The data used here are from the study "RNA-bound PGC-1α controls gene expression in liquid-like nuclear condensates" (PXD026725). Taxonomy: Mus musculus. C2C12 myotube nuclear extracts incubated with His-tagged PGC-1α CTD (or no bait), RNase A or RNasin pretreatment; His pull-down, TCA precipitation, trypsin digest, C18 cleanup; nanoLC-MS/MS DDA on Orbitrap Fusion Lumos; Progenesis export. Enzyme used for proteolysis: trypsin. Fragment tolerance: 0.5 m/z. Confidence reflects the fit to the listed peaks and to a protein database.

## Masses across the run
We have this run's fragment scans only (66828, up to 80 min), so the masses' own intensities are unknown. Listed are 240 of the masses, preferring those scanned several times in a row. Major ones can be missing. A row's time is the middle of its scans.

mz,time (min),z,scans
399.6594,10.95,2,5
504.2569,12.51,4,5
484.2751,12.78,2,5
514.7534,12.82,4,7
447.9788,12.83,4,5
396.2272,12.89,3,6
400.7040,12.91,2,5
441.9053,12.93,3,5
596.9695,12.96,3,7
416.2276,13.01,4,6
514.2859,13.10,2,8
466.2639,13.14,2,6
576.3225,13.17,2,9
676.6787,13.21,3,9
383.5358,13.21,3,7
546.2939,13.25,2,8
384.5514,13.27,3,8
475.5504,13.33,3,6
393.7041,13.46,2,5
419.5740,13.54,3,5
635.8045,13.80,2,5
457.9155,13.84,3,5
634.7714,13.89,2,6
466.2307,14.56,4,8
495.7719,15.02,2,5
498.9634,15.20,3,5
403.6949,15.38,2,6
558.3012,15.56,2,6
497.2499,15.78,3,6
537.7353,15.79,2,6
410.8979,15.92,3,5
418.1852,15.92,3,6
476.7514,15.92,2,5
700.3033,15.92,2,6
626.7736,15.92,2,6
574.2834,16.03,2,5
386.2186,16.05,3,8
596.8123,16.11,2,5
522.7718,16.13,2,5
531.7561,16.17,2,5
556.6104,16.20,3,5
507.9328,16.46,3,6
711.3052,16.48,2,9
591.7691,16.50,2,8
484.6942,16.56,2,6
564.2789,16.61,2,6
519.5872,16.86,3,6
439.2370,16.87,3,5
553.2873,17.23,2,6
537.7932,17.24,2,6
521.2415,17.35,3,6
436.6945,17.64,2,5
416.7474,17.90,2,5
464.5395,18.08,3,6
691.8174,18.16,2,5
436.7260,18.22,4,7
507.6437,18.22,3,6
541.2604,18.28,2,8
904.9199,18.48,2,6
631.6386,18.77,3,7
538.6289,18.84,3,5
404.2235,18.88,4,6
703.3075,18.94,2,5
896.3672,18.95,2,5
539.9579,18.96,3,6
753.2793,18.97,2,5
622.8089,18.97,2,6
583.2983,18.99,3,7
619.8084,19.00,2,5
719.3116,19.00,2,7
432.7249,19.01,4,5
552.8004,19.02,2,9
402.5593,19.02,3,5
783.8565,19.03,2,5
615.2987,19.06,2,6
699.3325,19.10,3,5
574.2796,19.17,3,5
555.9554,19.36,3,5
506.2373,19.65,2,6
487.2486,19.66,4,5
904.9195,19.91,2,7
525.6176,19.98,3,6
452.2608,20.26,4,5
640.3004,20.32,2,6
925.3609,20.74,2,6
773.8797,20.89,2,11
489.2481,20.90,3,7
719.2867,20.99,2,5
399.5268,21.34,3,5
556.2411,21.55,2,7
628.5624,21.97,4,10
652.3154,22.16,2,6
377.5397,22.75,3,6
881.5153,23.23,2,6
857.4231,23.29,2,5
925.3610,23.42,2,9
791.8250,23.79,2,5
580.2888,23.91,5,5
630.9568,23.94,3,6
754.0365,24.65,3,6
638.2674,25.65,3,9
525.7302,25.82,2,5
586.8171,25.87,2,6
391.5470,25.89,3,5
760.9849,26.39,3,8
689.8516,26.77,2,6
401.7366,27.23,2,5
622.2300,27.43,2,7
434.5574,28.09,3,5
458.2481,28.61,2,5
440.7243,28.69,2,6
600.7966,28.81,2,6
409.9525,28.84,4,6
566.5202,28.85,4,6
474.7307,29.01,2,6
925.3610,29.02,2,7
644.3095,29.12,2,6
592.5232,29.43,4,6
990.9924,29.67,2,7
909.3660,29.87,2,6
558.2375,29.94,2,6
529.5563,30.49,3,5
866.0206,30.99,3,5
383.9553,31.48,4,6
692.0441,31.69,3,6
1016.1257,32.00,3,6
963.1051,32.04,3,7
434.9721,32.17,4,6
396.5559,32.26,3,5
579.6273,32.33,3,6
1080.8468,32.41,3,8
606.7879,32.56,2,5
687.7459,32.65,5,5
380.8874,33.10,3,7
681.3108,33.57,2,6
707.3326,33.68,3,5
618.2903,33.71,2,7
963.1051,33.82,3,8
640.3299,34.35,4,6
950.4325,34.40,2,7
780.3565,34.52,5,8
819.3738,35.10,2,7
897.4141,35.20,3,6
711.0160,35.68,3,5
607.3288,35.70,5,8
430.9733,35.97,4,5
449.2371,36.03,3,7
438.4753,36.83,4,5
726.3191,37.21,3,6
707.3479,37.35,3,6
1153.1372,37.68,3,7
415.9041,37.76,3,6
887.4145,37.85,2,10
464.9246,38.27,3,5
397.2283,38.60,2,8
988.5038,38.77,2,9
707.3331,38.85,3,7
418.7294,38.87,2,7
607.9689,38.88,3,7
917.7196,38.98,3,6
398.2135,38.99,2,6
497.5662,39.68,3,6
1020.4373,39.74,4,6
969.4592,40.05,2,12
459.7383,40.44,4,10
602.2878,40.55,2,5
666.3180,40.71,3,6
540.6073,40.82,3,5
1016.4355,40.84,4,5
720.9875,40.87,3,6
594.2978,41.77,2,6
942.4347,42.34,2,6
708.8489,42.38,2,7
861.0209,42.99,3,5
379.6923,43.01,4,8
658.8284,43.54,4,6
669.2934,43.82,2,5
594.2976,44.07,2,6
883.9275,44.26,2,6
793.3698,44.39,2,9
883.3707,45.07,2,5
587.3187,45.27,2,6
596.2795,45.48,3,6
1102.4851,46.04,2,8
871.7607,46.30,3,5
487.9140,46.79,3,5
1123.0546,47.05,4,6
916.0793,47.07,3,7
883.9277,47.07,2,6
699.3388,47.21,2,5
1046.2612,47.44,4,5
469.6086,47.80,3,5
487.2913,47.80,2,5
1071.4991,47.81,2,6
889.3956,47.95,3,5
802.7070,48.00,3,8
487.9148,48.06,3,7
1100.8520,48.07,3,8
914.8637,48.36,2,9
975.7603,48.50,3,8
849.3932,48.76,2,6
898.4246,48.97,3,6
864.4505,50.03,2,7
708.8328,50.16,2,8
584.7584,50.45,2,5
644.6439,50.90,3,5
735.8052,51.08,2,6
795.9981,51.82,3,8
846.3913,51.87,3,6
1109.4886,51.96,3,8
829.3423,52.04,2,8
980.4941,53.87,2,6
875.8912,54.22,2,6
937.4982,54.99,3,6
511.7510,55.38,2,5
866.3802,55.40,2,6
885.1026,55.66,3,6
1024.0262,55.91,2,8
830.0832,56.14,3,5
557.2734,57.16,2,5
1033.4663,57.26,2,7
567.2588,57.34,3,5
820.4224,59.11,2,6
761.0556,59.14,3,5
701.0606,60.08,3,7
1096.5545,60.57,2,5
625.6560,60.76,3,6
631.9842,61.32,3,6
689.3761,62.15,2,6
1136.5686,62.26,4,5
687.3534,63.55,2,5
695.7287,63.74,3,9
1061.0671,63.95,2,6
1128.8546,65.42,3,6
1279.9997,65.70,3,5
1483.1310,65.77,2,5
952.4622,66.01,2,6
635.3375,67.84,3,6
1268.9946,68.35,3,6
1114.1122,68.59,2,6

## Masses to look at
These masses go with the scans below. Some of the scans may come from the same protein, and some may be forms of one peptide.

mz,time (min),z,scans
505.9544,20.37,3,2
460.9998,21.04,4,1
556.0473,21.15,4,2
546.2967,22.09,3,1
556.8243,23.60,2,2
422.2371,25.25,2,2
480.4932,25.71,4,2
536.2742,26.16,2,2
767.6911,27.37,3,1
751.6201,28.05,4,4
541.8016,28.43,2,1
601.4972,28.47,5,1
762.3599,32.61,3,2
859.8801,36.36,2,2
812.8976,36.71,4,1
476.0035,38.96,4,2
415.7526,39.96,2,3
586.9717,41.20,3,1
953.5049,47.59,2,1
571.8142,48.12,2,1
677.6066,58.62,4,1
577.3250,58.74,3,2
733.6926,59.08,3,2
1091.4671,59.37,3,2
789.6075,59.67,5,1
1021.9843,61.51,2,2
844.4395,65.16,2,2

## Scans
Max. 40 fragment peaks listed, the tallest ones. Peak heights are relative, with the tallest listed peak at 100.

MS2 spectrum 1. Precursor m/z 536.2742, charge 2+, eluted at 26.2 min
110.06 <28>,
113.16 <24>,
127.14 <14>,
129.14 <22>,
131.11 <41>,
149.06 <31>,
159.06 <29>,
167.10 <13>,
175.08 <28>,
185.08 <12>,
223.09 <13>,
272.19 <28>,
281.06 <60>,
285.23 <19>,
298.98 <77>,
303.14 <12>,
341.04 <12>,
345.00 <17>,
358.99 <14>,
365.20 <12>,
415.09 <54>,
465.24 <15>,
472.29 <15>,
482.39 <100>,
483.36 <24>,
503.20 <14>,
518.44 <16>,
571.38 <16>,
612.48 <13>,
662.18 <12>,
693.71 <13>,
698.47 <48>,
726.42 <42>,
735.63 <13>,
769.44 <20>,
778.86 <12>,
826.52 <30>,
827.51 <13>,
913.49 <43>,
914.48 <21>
Top hit: SASGASEPPLR, probability 0.99
Assignments: y1 175.08, y4 482.39, y6 698.47, y7 769.44, y8 826.52, y9 913.49, b2 159.06, b4 303.14, y4-NH3 465.24, b4-H2O 285.23, a2 131.11, y4 isotope 483.36, y8 isotope 827.51, y9 isotope 914.48

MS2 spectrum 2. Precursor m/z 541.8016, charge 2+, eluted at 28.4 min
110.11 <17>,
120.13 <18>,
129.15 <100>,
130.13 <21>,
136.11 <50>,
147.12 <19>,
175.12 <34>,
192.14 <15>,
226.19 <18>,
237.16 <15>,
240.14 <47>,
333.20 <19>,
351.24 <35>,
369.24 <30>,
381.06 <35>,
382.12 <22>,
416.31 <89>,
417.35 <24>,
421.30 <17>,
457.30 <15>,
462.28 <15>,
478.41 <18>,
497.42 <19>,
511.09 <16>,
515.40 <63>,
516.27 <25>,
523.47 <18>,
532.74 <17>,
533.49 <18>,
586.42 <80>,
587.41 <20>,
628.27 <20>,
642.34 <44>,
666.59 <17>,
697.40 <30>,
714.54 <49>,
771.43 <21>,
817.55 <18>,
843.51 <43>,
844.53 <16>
Top hit: [-17.0265]-QKEQAVGAIR, probability 0.99
Assignments: y1 175.12, y4 416.31, y5 515.40, y6 586.42, y7 714.54, y8 843.51, b2 240.14, b3 369.24, b4 497.42, b3-H2O 351.24, precursor-H2O++ 532.74, y4 isotope 417.35, y5 isotope 516.27, y6 isotope 587.41, y8 isotope 844.53

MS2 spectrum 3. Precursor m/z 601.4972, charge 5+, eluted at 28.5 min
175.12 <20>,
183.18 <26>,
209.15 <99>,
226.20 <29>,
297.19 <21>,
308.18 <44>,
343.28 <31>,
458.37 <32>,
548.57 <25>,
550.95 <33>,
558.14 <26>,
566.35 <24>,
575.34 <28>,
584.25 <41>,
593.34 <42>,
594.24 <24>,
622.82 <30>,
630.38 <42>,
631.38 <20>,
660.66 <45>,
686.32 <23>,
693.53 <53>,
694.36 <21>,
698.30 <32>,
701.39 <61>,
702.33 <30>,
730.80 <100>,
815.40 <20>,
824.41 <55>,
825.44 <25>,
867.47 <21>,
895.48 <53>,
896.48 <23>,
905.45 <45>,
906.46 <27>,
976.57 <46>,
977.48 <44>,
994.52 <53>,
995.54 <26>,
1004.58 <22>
Top hit: SPEEDQEPIISHQKPGKVHSNTFQDR, probability 0.99
Assignments: y1 175.12, y7 867.47, y8 1004.58, y12++ 693.53, y16+++ 622.82, y17+++ 660.66, y18+++ 698.30, y19+++ 730.80, b5 558.14, b6 686.32, b7 815.40, b24+++ 905.45

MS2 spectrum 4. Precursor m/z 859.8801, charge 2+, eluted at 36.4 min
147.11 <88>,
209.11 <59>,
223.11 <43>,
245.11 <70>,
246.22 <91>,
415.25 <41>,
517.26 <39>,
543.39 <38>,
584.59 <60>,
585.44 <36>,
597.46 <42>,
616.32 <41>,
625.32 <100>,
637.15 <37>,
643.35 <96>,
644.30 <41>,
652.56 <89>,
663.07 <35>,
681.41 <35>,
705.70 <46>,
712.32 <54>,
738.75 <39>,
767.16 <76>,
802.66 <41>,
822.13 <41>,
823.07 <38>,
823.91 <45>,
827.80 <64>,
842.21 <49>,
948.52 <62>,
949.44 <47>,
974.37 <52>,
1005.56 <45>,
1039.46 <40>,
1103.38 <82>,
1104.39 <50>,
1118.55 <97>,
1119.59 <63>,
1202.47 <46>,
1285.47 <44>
Top hit: [+42.0106]-SDQDHSM[+15.9949]DEVTAVVK, probability 0.99
Assignments: y1 147.11, y2 246.22, y5 517.26, b2 245.11, b5 625.32, b6 712.32, b8 974.37, b9 1103.38, b10 1202.47, b11-H2O 1285.47, y6 or y11++ 616.32, b9 isotope 1104.39

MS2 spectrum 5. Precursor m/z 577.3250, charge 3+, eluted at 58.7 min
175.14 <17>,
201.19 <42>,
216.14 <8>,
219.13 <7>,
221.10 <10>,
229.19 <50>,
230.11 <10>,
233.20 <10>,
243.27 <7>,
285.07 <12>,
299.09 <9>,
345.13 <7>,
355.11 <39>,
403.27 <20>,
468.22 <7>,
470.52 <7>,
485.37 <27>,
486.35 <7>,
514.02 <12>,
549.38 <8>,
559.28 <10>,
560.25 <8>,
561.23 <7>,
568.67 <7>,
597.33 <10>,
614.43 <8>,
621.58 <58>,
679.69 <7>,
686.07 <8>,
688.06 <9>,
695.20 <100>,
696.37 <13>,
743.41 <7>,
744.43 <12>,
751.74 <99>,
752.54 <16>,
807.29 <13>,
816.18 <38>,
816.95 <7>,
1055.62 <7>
Top hit: VEIFSQSLLVEPGRR, probability 0.99
Assignments: y1 175.14, y4 485.37, y4++ 243.27, y5 614.43, y8++ 470.52, y9++ 514.02, y11++ 621.58, y12++ 695.20, y13++ 751.74, y14++ 816.18, b2 229.19, y4-NH3 468.22, y5-NH3 597.33, y12-H2O++ 686.07, y14-H2O++ 807.29, a2 201.19, b10++ or b5-NH3 559.28, y4 isotope 486.35

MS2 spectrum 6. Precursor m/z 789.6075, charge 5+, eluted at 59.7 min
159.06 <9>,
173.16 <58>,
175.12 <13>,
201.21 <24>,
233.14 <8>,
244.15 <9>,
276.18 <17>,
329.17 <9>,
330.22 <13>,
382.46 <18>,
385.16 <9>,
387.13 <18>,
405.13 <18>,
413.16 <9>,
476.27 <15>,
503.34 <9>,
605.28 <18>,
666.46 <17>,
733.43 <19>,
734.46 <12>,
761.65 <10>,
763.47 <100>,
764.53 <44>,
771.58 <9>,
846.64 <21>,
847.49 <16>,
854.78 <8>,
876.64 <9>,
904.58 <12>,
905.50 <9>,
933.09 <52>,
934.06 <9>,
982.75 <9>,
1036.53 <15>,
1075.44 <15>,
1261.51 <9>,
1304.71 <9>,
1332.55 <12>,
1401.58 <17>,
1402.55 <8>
Top hit: unknown

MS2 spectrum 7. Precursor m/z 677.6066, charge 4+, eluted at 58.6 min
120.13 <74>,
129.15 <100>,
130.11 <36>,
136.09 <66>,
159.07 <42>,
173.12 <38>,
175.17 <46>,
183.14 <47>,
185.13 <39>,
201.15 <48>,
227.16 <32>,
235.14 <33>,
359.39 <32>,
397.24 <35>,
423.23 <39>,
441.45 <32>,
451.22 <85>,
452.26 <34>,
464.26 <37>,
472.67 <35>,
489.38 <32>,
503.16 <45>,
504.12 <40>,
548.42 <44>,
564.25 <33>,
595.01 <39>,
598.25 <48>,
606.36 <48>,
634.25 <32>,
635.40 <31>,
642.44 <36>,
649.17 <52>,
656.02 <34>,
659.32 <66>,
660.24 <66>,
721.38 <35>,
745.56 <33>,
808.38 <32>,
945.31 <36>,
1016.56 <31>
Top hit: KQPSGTVPLSVTAALQLAHSQEDSSR, probability 0.90
Assignments: y1 175.17, y4 464.26, y6 721.38, y7 808.38, y8 945.31, y9 1016.56, b2++ 129.15, b4 441.45, b13++ or b19+++ 634.25

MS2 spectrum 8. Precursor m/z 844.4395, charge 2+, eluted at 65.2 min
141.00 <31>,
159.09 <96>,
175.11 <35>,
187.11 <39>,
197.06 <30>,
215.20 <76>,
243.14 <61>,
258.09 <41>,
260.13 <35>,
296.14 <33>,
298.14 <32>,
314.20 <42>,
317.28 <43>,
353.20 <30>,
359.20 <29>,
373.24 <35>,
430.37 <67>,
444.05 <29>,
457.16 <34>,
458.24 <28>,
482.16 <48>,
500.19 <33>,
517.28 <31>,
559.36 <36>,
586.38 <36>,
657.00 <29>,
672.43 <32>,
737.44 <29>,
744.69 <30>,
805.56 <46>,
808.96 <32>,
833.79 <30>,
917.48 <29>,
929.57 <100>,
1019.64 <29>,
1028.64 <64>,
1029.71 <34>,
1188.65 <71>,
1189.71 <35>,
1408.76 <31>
Top hit: ELAWC[+57.0215]VEQLELGLK, probability 0.99
Assignments: y2 260.13, y3 317.28, y4 430.37, y5 559.36, y6 672.43, y8 929.57, y9 1028.64, y10 1188.65, b2 243.14, b3 314.20, b4 500.19, b3-H2O 296.14, b4-H2O 482.16, a2 215.20, Imm-W 159.09, y9 isotope 1029.71, y10 isotope 1189.71

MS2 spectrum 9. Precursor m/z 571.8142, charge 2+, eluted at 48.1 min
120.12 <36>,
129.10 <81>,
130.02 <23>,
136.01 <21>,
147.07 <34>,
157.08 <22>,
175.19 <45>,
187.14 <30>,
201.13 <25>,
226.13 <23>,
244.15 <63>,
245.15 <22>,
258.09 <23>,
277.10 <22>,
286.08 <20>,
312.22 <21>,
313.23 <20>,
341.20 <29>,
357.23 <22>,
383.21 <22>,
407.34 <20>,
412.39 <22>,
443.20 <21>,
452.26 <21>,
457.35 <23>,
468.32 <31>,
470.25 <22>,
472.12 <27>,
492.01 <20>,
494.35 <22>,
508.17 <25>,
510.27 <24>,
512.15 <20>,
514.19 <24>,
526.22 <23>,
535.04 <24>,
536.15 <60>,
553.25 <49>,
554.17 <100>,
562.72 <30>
Top hit: no confident match

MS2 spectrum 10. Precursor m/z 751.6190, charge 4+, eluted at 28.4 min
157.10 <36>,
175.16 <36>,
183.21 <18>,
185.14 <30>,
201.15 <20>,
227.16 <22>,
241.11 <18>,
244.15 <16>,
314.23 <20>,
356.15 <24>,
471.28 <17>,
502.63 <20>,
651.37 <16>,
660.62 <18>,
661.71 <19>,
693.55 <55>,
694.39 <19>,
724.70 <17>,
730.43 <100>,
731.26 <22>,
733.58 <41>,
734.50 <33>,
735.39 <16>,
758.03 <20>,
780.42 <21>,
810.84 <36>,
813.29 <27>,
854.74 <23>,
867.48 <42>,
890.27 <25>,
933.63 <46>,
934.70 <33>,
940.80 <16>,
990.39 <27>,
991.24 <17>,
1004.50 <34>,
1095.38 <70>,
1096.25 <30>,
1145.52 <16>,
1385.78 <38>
The same neutral mass as scan 3, in a different charge state and at about the same time. The peaks in common include scan 3's y1, y7, y8, y12++, y17+++ and y19+++.
Top hit: SPEEDQEPIISHQKPGKVHSNTFQDR, probability 0.99
Assignments: y1 175.16, y6 780.42, y7 867.48, y8 1004.50, y12 1385.78, y12++ 693.55, y15++ 890.27, y16++ 933.63, y17++ 990.39, y17+++ 660.62, y19++ 1095.38, y19+++ 730.43, y22+++ 854.74, y24+++ 940.80, b2 185.14, b3 314.23, a2 157.10

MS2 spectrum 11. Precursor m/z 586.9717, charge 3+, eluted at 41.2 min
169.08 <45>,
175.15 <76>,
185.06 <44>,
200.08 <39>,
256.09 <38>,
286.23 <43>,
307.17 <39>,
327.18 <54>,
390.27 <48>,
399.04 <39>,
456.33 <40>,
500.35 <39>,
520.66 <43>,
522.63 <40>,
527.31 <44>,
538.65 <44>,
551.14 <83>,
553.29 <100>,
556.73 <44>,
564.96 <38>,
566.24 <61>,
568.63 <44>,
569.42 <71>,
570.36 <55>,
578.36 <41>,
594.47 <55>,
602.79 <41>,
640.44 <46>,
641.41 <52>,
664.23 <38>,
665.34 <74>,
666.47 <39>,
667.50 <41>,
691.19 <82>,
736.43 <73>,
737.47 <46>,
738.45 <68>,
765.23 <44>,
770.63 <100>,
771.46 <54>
Top hit: GKAGAAAGGPATLAVC[+57.0215]VC[+57.0215]K, probability 0.90
Assignments: y2 307.17, y4 566.24, y5 665.34, y6 736.43, b6 456.33, b7 527.31, b9 641.41, b10 738.45, y5 isotope 666.47

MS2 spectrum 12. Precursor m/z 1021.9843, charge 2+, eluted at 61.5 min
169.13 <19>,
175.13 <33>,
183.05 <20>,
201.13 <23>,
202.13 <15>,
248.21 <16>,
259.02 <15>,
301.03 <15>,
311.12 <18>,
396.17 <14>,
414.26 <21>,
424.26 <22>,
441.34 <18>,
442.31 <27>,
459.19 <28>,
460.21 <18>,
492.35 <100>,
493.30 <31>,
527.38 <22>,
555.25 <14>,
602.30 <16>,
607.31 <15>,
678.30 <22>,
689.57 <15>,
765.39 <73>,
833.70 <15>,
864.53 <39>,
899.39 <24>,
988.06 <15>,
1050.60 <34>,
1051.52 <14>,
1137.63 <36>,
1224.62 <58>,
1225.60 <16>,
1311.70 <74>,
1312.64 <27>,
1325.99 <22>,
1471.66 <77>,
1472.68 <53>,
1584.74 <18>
Top hit: LSGSNLC[+57.0215]SSSWVSADGFLR, probability 0.99
Assignments: y1 175.13, y4 492.35, y5 607.31, y6 678.30, y7 765.39, y8 864.53, y9 1050.60, y10 1137.63, y11 1224.62, y12 1311.70, y13 1471.66, y14 1584.74, b2 201.13, b5 459.19, b2-H2O 183.05, b5-H2O 441.34, b5-NH3 442.31, b6-NH3 555.25, y4 isotope 493.30, y9 isotope 1051.52, y11 isotope 1225.60, y12 isotope 1312.64, y13 isotope 1472.68

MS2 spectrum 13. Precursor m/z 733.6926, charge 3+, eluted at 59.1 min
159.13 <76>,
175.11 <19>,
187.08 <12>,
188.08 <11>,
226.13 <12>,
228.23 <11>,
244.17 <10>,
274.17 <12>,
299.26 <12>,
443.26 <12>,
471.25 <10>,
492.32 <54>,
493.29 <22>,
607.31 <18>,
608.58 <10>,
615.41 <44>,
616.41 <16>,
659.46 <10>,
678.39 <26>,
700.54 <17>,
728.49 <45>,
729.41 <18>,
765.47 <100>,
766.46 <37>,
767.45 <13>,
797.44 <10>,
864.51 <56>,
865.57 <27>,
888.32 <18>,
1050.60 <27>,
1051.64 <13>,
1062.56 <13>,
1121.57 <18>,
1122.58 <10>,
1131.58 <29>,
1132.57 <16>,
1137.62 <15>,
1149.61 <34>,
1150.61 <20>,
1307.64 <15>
Compared with scan 12, this peptide measures about 156.10 Da heavier. The peaks in common include that scan's y1, y4, y5, y6, y7, y8, y9 and y10. Moved by the same mass: that scan's b5 to 615.41 (b6 here).
Top hit: RLSGSNLC[+57.0215]SSSWVSADGFLR, probability 0.99
Assignments: y1 175.11, y4 492.32, y5 607.31, y6 678.39, y7 765.47, y8 864.51, y9 1050.60, y10 1137.62, b6 615.41, b7 728.49, b10 1062.56, b11 1149.61, b11-H2O 1131.58, b12-H2O++ 659.46, Imm-W 159.13, y4 isotope 493.29, b6 isotope 616.41, b7 isotope 729.41, y7 isotope 766.46, y8 isotope 865.57, y9 isotope 1051.64, b11-H2O isotope 1132.57, b11 isotope 1150.61

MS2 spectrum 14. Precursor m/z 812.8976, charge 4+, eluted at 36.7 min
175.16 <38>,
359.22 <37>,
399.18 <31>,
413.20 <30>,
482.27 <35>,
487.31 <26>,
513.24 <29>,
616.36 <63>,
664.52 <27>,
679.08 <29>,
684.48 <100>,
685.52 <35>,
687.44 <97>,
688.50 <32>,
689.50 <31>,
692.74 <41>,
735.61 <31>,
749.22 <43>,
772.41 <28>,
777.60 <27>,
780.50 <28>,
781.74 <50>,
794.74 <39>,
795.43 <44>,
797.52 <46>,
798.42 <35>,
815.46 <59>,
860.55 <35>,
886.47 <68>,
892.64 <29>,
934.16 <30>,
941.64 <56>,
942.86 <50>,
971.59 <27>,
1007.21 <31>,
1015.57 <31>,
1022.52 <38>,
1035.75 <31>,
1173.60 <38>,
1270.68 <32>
Top hit: VSGTNGSEKPSEKPAPDEAPPSAEAQAEQLAR, probability 0.90
Assignments: y1 175.16, y3 359.22, y4 487.31, y5 616.36, y6 687.44, y7 815.46, y8 886.47, y9 1015.57, y12 1270.68, y13++ 684.48, b9 860.55, b15++ 735.61, b19++ 941.64, y20+++ or b21+++ 692.74, y11 or b12 1173.60, y6 isotope 688.50

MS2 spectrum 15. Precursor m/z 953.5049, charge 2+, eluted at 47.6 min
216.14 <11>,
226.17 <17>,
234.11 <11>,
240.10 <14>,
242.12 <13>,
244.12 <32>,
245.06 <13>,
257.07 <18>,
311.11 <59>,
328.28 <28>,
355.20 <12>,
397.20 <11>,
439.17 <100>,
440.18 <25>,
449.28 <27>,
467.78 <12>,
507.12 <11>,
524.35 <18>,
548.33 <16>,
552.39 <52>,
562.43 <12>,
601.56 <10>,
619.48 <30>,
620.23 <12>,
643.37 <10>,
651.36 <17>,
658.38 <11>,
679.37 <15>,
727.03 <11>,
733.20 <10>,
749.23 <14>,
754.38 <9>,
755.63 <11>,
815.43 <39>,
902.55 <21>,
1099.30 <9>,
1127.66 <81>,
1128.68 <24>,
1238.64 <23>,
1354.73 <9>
Top hit: not identified

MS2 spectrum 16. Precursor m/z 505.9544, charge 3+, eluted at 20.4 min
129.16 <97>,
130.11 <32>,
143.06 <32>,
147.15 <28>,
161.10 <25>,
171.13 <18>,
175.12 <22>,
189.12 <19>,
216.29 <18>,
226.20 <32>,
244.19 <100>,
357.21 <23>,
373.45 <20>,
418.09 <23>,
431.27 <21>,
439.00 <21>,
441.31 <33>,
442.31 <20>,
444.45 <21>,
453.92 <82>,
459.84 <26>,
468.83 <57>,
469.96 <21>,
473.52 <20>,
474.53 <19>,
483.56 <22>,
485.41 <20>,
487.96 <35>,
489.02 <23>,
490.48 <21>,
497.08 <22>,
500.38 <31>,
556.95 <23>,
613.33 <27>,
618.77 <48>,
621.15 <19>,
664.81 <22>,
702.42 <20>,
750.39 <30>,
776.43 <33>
Top hit: STSKNLNSAQKLPK, probability 0.99
Assignments: y1 147.15, y2 244.19, y3 357.21, y4 485.41, y10++ 556.95, y11++ 621.15, y12++ 664.81, b2 189.12, b7++ 373.45, y1-H2O 129.16, y2-H2O 226.20, b2-H2O 171.13, a2 161.10, y5 or b6-H2O 613.33

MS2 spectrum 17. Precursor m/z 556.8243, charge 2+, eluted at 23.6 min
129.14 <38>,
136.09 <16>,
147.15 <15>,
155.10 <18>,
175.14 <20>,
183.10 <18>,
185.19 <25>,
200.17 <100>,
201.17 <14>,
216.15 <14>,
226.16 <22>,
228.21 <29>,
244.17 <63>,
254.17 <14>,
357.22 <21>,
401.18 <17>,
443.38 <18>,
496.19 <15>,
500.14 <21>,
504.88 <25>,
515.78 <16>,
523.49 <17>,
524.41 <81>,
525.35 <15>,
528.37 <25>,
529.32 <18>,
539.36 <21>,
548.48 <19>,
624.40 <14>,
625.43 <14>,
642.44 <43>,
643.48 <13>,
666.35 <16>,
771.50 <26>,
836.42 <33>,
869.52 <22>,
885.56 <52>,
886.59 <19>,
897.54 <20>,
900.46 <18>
Against scan 16, this peptide measures about 403.21 Da lighter. The peaks in common include scan 16's y1, y2 and y3.
Top hit: NLNSAQKLPK, probability 0.99
Assignments: y1 147.15, y2 244.17, y3 357.22, y7 771.50, y8 885.56, y8++ 443.38, b2 228.21, b8 869.52, y1-H2O 129.14, y2-H2O 226.16, a2 200.17, a4 401.18, b5 or y9++ 500.14, y8 isotope 886.59

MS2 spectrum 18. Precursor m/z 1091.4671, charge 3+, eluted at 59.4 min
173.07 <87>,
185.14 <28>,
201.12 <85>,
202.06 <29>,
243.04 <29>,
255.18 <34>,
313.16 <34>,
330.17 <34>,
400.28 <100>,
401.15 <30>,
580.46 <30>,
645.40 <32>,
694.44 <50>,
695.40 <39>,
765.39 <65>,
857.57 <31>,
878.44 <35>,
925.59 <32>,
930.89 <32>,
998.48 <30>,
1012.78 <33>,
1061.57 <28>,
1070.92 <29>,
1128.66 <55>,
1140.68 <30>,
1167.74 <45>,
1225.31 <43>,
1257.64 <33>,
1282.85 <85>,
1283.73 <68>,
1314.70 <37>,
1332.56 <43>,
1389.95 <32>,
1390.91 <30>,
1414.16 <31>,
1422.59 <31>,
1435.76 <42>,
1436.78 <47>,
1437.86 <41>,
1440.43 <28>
Top hit: AEETDVDDEFERPTM[+15.9949]SFESYLSYDQPR, probability 0.90
Assignments: y3 400.28, y6 765.39, y7 878.44, y9 1128.66, y10 1257.64, y17++ 1061.57, y21++ 1314.70, b2 201.12, b3 330.17, b6 645.40, a2 173.07, y3 isotope 401.15

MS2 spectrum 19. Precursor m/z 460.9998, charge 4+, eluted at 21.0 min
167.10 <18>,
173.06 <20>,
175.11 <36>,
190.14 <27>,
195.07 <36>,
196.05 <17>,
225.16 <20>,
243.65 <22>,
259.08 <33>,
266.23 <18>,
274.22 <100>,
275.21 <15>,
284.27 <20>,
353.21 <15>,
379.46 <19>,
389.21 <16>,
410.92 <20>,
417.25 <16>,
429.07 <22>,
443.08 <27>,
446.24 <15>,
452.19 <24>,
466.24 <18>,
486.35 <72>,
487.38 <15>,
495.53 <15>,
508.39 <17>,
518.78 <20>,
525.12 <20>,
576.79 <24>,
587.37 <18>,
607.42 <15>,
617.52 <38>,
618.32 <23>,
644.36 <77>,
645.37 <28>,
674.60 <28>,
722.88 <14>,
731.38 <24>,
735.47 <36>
Top hit: LGVSHLGEQGKGAVSHHK, probability 0.99
Assignments: y2 284.27, y4 508.39, y7 735.47, y10++ 525.12, y13++ 674.60, y17+++ 576.79, y2-H2O 266.23, y5 or b6 607.42, y12++ or b13++ 617.52

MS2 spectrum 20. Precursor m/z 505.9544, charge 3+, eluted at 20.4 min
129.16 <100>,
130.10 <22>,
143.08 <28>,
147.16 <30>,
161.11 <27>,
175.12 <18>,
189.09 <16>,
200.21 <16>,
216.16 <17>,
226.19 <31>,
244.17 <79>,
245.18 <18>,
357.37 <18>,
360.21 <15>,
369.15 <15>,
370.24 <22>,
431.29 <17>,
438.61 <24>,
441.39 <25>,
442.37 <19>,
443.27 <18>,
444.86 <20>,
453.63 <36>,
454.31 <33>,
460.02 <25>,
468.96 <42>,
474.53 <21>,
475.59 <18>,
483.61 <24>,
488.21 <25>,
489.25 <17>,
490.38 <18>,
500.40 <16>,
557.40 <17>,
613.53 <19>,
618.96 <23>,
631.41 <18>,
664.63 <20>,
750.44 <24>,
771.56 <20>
The same precursor as scan 16 and at about the same time. Recurring here: scan 16's b2, y1, y2, y3 and y12++.
Top hit: STSKNLNSAQKLPK, probability 0.99
Assignments: y1 147.16, y2 244.17, y3 357.37, y5 613.53, y7 771.56, y12++ 664.63, b2 189.09, b6 631.41, y1-H2O 129.16, y2-H2O 226.19, a2 161.11

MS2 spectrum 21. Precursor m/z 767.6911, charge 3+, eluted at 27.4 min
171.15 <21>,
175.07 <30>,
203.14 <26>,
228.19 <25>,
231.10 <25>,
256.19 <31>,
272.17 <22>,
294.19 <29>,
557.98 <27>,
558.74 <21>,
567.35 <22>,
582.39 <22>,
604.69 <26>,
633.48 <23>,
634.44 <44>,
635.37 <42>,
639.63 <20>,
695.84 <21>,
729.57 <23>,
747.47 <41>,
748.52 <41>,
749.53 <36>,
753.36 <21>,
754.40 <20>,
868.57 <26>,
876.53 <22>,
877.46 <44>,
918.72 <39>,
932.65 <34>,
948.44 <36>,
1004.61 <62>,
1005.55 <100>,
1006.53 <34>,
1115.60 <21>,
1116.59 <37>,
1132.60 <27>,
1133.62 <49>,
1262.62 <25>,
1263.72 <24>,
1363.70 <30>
Top hit: SSVQPAC[+57.0215]DSAAGTHPVGNTVAM[+15.9949]K, probability 0.60
Assignments: y2 294.19, y9 932.65, y19+++ 634.44, b2 175.07, b21++ 1004.61, b3-H2O 256.19

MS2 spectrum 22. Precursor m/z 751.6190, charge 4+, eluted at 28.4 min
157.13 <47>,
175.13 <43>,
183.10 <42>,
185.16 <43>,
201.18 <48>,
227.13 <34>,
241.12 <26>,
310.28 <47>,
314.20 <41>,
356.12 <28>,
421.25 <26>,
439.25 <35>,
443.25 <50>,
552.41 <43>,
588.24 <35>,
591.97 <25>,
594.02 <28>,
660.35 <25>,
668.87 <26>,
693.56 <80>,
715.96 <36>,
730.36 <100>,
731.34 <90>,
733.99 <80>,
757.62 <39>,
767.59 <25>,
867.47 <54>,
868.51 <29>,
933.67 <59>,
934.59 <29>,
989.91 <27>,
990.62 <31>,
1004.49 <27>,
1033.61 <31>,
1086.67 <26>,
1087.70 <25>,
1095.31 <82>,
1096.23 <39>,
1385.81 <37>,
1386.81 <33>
Same precursor as scan 10 and at about the same time. Recurring here: that scan's y7, y8, y12, y12++, y16++, y17++, y17+++ and y19++.
Top hit: SPEEDQEPIISHQKPGKVHSNTFQDR, probability 0.99
Assignments: y1 175.13, y7 867.47, y8 1004.49, y9++ 552.41, y12 1385.81, y12++ 693.56, y13++ 757.62, y15+++ 594.02, y16++ 933.67, y17++ 989.91, y17+++ 660.35, y19++ 1095.31, b2 185.16, b3 314.20, b4 443.25, b16+++ 591.97, y20-H2O+++ 767.59, a2 or y1-H2O 157.13, y7 isotope 868.51, y12 isotope 1386.81

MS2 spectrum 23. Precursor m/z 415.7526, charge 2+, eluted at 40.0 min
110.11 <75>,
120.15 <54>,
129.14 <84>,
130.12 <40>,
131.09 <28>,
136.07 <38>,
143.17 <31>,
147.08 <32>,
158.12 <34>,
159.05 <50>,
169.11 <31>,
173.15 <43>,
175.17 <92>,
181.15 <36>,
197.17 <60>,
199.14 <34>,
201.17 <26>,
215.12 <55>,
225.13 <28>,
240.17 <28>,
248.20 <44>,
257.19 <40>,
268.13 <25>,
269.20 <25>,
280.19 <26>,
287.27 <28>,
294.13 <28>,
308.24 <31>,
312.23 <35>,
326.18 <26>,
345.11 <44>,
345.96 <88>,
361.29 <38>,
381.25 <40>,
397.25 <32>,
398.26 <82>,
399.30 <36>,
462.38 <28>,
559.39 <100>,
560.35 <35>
Top hit: ASLPTLTK, probability 0.99
Assignments: y1 147.08, y2 248.20, y3 361.29, y4 462.38, y5 559.39, y5++ 280.19, b2 159.05, y1-H2O 129.14, y5 isotope 560.35

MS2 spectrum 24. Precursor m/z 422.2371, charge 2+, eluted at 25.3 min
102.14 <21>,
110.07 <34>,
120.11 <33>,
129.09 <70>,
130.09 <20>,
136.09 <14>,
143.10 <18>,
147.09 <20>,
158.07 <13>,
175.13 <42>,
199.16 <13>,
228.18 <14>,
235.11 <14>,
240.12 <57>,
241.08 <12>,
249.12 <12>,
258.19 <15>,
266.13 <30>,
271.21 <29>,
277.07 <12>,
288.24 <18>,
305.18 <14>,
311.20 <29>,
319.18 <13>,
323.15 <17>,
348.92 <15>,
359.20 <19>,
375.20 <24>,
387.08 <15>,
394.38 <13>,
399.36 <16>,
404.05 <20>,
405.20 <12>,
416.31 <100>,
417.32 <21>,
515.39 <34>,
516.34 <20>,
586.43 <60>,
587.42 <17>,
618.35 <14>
Relative to scan 2, this peptide measures about 239.13 Da lighter. Shared peaks include that scan's y1, y4, y5 and y6. Shifted by that mass: that scan's b4 to 258.19 (b2 here).
Top hit: EQAVGAIR, probability 0.99
Assignments: y1 175.13, y2 288.24, y3 359.20, y4 416.31, y5 515.39, y6 586.43, b2 258.19, y2-NH3 271.21, b2-H2O 240.12, b3-H2O 311.20, a1 102.14, y4 isotope 417.32, y6 isotope 587.42

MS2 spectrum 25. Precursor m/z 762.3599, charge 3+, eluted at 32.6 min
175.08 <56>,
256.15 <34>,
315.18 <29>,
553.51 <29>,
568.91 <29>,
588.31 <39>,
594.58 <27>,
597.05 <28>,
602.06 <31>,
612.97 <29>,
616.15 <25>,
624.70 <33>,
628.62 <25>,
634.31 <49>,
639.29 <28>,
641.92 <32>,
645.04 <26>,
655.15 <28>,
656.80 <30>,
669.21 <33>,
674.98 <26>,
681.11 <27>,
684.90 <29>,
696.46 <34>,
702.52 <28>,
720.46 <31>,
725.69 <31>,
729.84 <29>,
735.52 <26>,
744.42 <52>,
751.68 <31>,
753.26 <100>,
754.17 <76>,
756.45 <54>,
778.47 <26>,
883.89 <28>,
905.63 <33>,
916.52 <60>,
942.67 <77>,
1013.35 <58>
Top hit: SSVQPAC[+57.0215]DSAAGTHPVGNTVAMK, probability 0.90
Assignments: y7 720.46, y9 916.52, y13++ 641.92, y16++ 778.47, y19++ 942.67, b2 175.08, y11-H2O++ 568.91, b3-H2O 256.15, y7-H2O or a7 702.52, precursor-H2O+++ 756.45

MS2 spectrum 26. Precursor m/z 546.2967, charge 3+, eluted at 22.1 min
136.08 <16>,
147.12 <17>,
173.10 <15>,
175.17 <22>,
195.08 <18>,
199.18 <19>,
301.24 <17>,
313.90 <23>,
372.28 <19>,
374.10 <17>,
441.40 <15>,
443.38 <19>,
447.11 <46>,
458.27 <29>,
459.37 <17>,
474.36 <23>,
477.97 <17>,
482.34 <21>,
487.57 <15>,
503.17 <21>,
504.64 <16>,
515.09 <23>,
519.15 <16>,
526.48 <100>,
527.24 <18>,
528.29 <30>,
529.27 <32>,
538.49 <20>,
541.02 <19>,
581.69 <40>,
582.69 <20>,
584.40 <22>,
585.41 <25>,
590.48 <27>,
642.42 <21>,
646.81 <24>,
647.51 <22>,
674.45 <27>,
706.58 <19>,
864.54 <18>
Top hit: SEKLQPAGAEPTRPR, probability 0.99
Assignments: y1 175.17, y4 529.27, y5++ 313.90, y9++ 477.97, y10++ 526.48, y11++ 590.48, y12++ 646.81, b3++ 173.10, b4 458.27, b13-H2O++ 674.45

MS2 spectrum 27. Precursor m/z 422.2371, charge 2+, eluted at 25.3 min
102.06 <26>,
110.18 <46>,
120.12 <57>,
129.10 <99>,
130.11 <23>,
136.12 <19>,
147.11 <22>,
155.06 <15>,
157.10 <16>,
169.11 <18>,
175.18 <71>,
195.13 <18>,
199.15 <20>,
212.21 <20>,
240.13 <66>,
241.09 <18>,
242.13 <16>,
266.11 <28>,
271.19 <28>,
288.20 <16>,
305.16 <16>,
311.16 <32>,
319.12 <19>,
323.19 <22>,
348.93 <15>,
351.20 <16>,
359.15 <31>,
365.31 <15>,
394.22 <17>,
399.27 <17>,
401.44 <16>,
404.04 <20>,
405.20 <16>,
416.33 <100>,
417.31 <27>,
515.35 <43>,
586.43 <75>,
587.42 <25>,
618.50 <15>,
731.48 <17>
Same precursor as scan 24 and at about the same time. Shared peaks include scan 24's y1, y2, y3, y4, y5 and y6.
Top hit: EQAVGAIR, probability 0.99
Assignments: y1 175.18, y2 288.20, y3 359.15, y4 416.33, y5 515.35, y6 586.43, y1-H2O 157.10, y2-NH3 271.19, y4-NH3 399.27, b2-H2O 240.13, b3-H2O 311.16, a1 102.06, y4 isotope 417.31, y6 isotope 587.42

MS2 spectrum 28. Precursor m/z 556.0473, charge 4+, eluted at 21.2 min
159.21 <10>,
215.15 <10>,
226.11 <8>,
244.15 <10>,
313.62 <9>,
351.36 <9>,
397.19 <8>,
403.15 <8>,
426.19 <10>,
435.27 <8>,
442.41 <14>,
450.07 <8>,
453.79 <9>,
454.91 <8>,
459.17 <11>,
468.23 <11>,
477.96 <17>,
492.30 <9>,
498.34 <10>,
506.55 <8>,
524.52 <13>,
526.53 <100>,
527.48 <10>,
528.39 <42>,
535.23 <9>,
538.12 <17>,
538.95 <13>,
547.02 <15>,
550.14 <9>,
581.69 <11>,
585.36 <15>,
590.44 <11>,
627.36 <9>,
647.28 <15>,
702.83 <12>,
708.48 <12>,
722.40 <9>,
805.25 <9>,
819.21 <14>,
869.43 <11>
Compared with scan 26, the neutral mass is about 584.29 Da heavier. The peaks in common include scan 26's y9++, y10++, y11++ and y12++.
Top hit: VNENKSEKLQPAGAEPTRPR, probability 0.90
Assignments: y8++ 442.41, y9++ 477.96, y10++ 526.53, y10+++ 351.36, y11++ 590.44, y12++ 647.28, y15++ 819.21, b5 585.36

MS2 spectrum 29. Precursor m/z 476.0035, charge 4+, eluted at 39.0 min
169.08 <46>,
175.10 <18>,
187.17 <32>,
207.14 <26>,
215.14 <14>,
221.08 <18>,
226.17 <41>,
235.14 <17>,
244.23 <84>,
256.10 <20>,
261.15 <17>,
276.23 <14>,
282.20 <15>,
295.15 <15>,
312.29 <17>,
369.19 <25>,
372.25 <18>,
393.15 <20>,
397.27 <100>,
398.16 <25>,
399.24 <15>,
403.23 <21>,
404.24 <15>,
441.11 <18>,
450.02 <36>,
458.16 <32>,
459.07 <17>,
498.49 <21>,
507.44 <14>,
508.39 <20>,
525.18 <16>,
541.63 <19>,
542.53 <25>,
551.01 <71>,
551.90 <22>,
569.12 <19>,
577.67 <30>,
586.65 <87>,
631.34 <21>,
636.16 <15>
Top hit: FSPALDVASDNHFKKPK, probability 0.99
Assignments: y2 244.23, y3 372.25, y7++ 450.02, y8++ 507.44, y9++ 551.01, y10++ 586.65, y11++ 636.16, b2 235.14, b4 403.23, b6 631.34, y2-H2O 226.17, a2 207.14

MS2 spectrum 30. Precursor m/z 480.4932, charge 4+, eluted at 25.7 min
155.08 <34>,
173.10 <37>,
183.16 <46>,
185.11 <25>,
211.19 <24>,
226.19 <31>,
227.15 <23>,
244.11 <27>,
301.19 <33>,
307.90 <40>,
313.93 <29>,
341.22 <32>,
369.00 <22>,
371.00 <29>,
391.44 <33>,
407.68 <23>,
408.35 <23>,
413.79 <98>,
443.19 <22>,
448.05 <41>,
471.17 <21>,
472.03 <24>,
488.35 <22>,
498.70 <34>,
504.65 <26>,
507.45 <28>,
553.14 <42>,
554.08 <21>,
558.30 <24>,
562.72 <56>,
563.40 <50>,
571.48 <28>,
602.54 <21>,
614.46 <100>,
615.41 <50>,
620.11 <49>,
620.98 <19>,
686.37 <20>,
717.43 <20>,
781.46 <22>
Against scan 10, the neutral mass is about 1084.50 Da lighter. Recurring here: scan 10's b2. Moved by the same mass, divided by the ion's charge: that scan's y12 to 301.19 (y3 here), y16++ to 391.44 (y7++ here), y17++ to 448.05 (y8++ here), y19++ to 553.14 (y10++ here), y19+++ to 369.00 (y10+++ here).
Top hit: SPEEDQEPIISHQKPGK, probability 0.99
Assignments: y3 301.19, y7 781.46, y7++ 391.44, y8++ 448.05, y10++ 553.14, y10+++ 369.00, b2 185.11, b4 443.19, b5 558.30, b6 686.37, b7++ 408.35

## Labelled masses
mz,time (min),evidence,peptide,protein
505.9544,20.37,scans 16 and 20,STSKNLNSAQKLPK,Eloa
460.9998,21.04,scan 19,LGVSHLGEQGKGAVSHHK,Eloa
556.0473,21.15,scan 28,VNENKSEKLQPAGAEPTRPR,Eloa
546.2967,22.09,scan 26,SEKLQPAGAEPTRPR,Eloa
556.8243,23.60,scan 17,NLNSAQKLPK,Eloa
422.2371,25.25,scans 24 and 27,EQAVGAIR,UPF0488 protein C8orf33 homolog (Q3U6N9)
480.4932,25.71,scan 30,SPEEDQEPIISHQKPGK,Eloa
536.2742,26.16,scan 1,SASGASEPPLR,UPF0488 protein C8orf33 homolog (Q3U6N9)
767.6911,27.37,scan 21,SSVQPAC[+57.0215]DSAAGTHPVGNTVAM[+15.9949]K (uncertain),"UPF0488 protein C8orf33 homolog (Q3U6N9), if the peptide is right"
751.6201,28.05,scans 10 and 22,SPEEDQEPIISHQKPGKVHSNTFQDR,Eloa
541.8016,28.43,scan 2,[-17.0265]-QKEQAVGAIR,UPF0488 protein C8orf33 homolog (Q3U6N9)
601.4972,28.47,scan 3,SPEEDQEPIISHQKPGKVHSNTFQDR,Eloa
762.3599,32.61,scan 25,SSVQPAC[+57.0215]DSAAGTHPVGNTVAMK,UPF0488 protein C8orf33 homolog (Q3U6N9)
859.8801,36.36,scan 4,[+42.0106]-SDQDHSM[+15.9949]DEVTAVVK,Sp1
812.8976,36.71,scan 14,VSGTNGSEKPSEKPAPDEAPPSAEAQAEQLAR,UPF0488 protein C8orf33 homolog (Q3U6N9)
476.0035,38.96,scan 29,FSPALDVASDNHFKKPK,Eloa
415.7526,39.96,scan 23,ASLPTLTK,Phc2
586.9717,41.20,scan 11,GKAGAAAGGPATLAVC[+57.0215]VC[+57.0215]K,Igfbp7
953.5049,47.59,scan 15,unassigned,-
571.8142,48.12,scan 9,unassigned,-
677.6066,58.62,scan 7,KQPSGTVPLSVTAALQLAHSQEDSSR,Phc2
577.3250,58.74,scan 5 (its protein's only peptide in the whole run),VEIFSQSLLVEPGRR,Mapt (rests on one peptide)
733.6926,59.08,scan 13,RLSGSNLC[+57.0215]SSSWVSADGFLR,Prpf40a
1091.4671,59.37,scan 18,AEETDVDDEFERPTM[+15.9949]SFESYLSYDQPR,Eloa
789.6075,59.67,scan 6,unassigned,-
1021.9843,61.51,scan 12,LSGSNLC[+57.0215]SSSWVSADGFLR,Prpf40a
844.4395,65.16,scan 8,ELAWC[+57.0215]VEQLELGLK,UPF0488 protein C8orf33 homolog (Q3U6N9)

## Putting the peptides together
- Scans 1, 2, 8, 14, 24, 25 and 27: 6 peptides of UPF0488 protein C8orf33 homolog (Q3U6N9). These scans cover residues 31-64, 74-119 and 127-136 of its 222 residues. Scan 21 may belong here too.
- Scans 3, 10, 16, 17, 18, 19, 20, 22, 26, 28, 29 and 30: 9 peptides of Elongin-A (Eloa, Q8CB77). These scans cover residues 195-238, 308-324, 387-413 and 439-472 of its 773 residues.
- Scans 7 and 23: 2 peptides of Polyhomeotic-like protein 2 (Phc2, Q9QWH1). These scans cover residues 695-702 and 706-731 of its 850 residues.
- Scans 12 and 13: 2 peptides of Pre-mRNA-processing factor 40 homolog A (Prpf40a, Q9R1C7). These scans cover residues 32-51 of its 953 residues.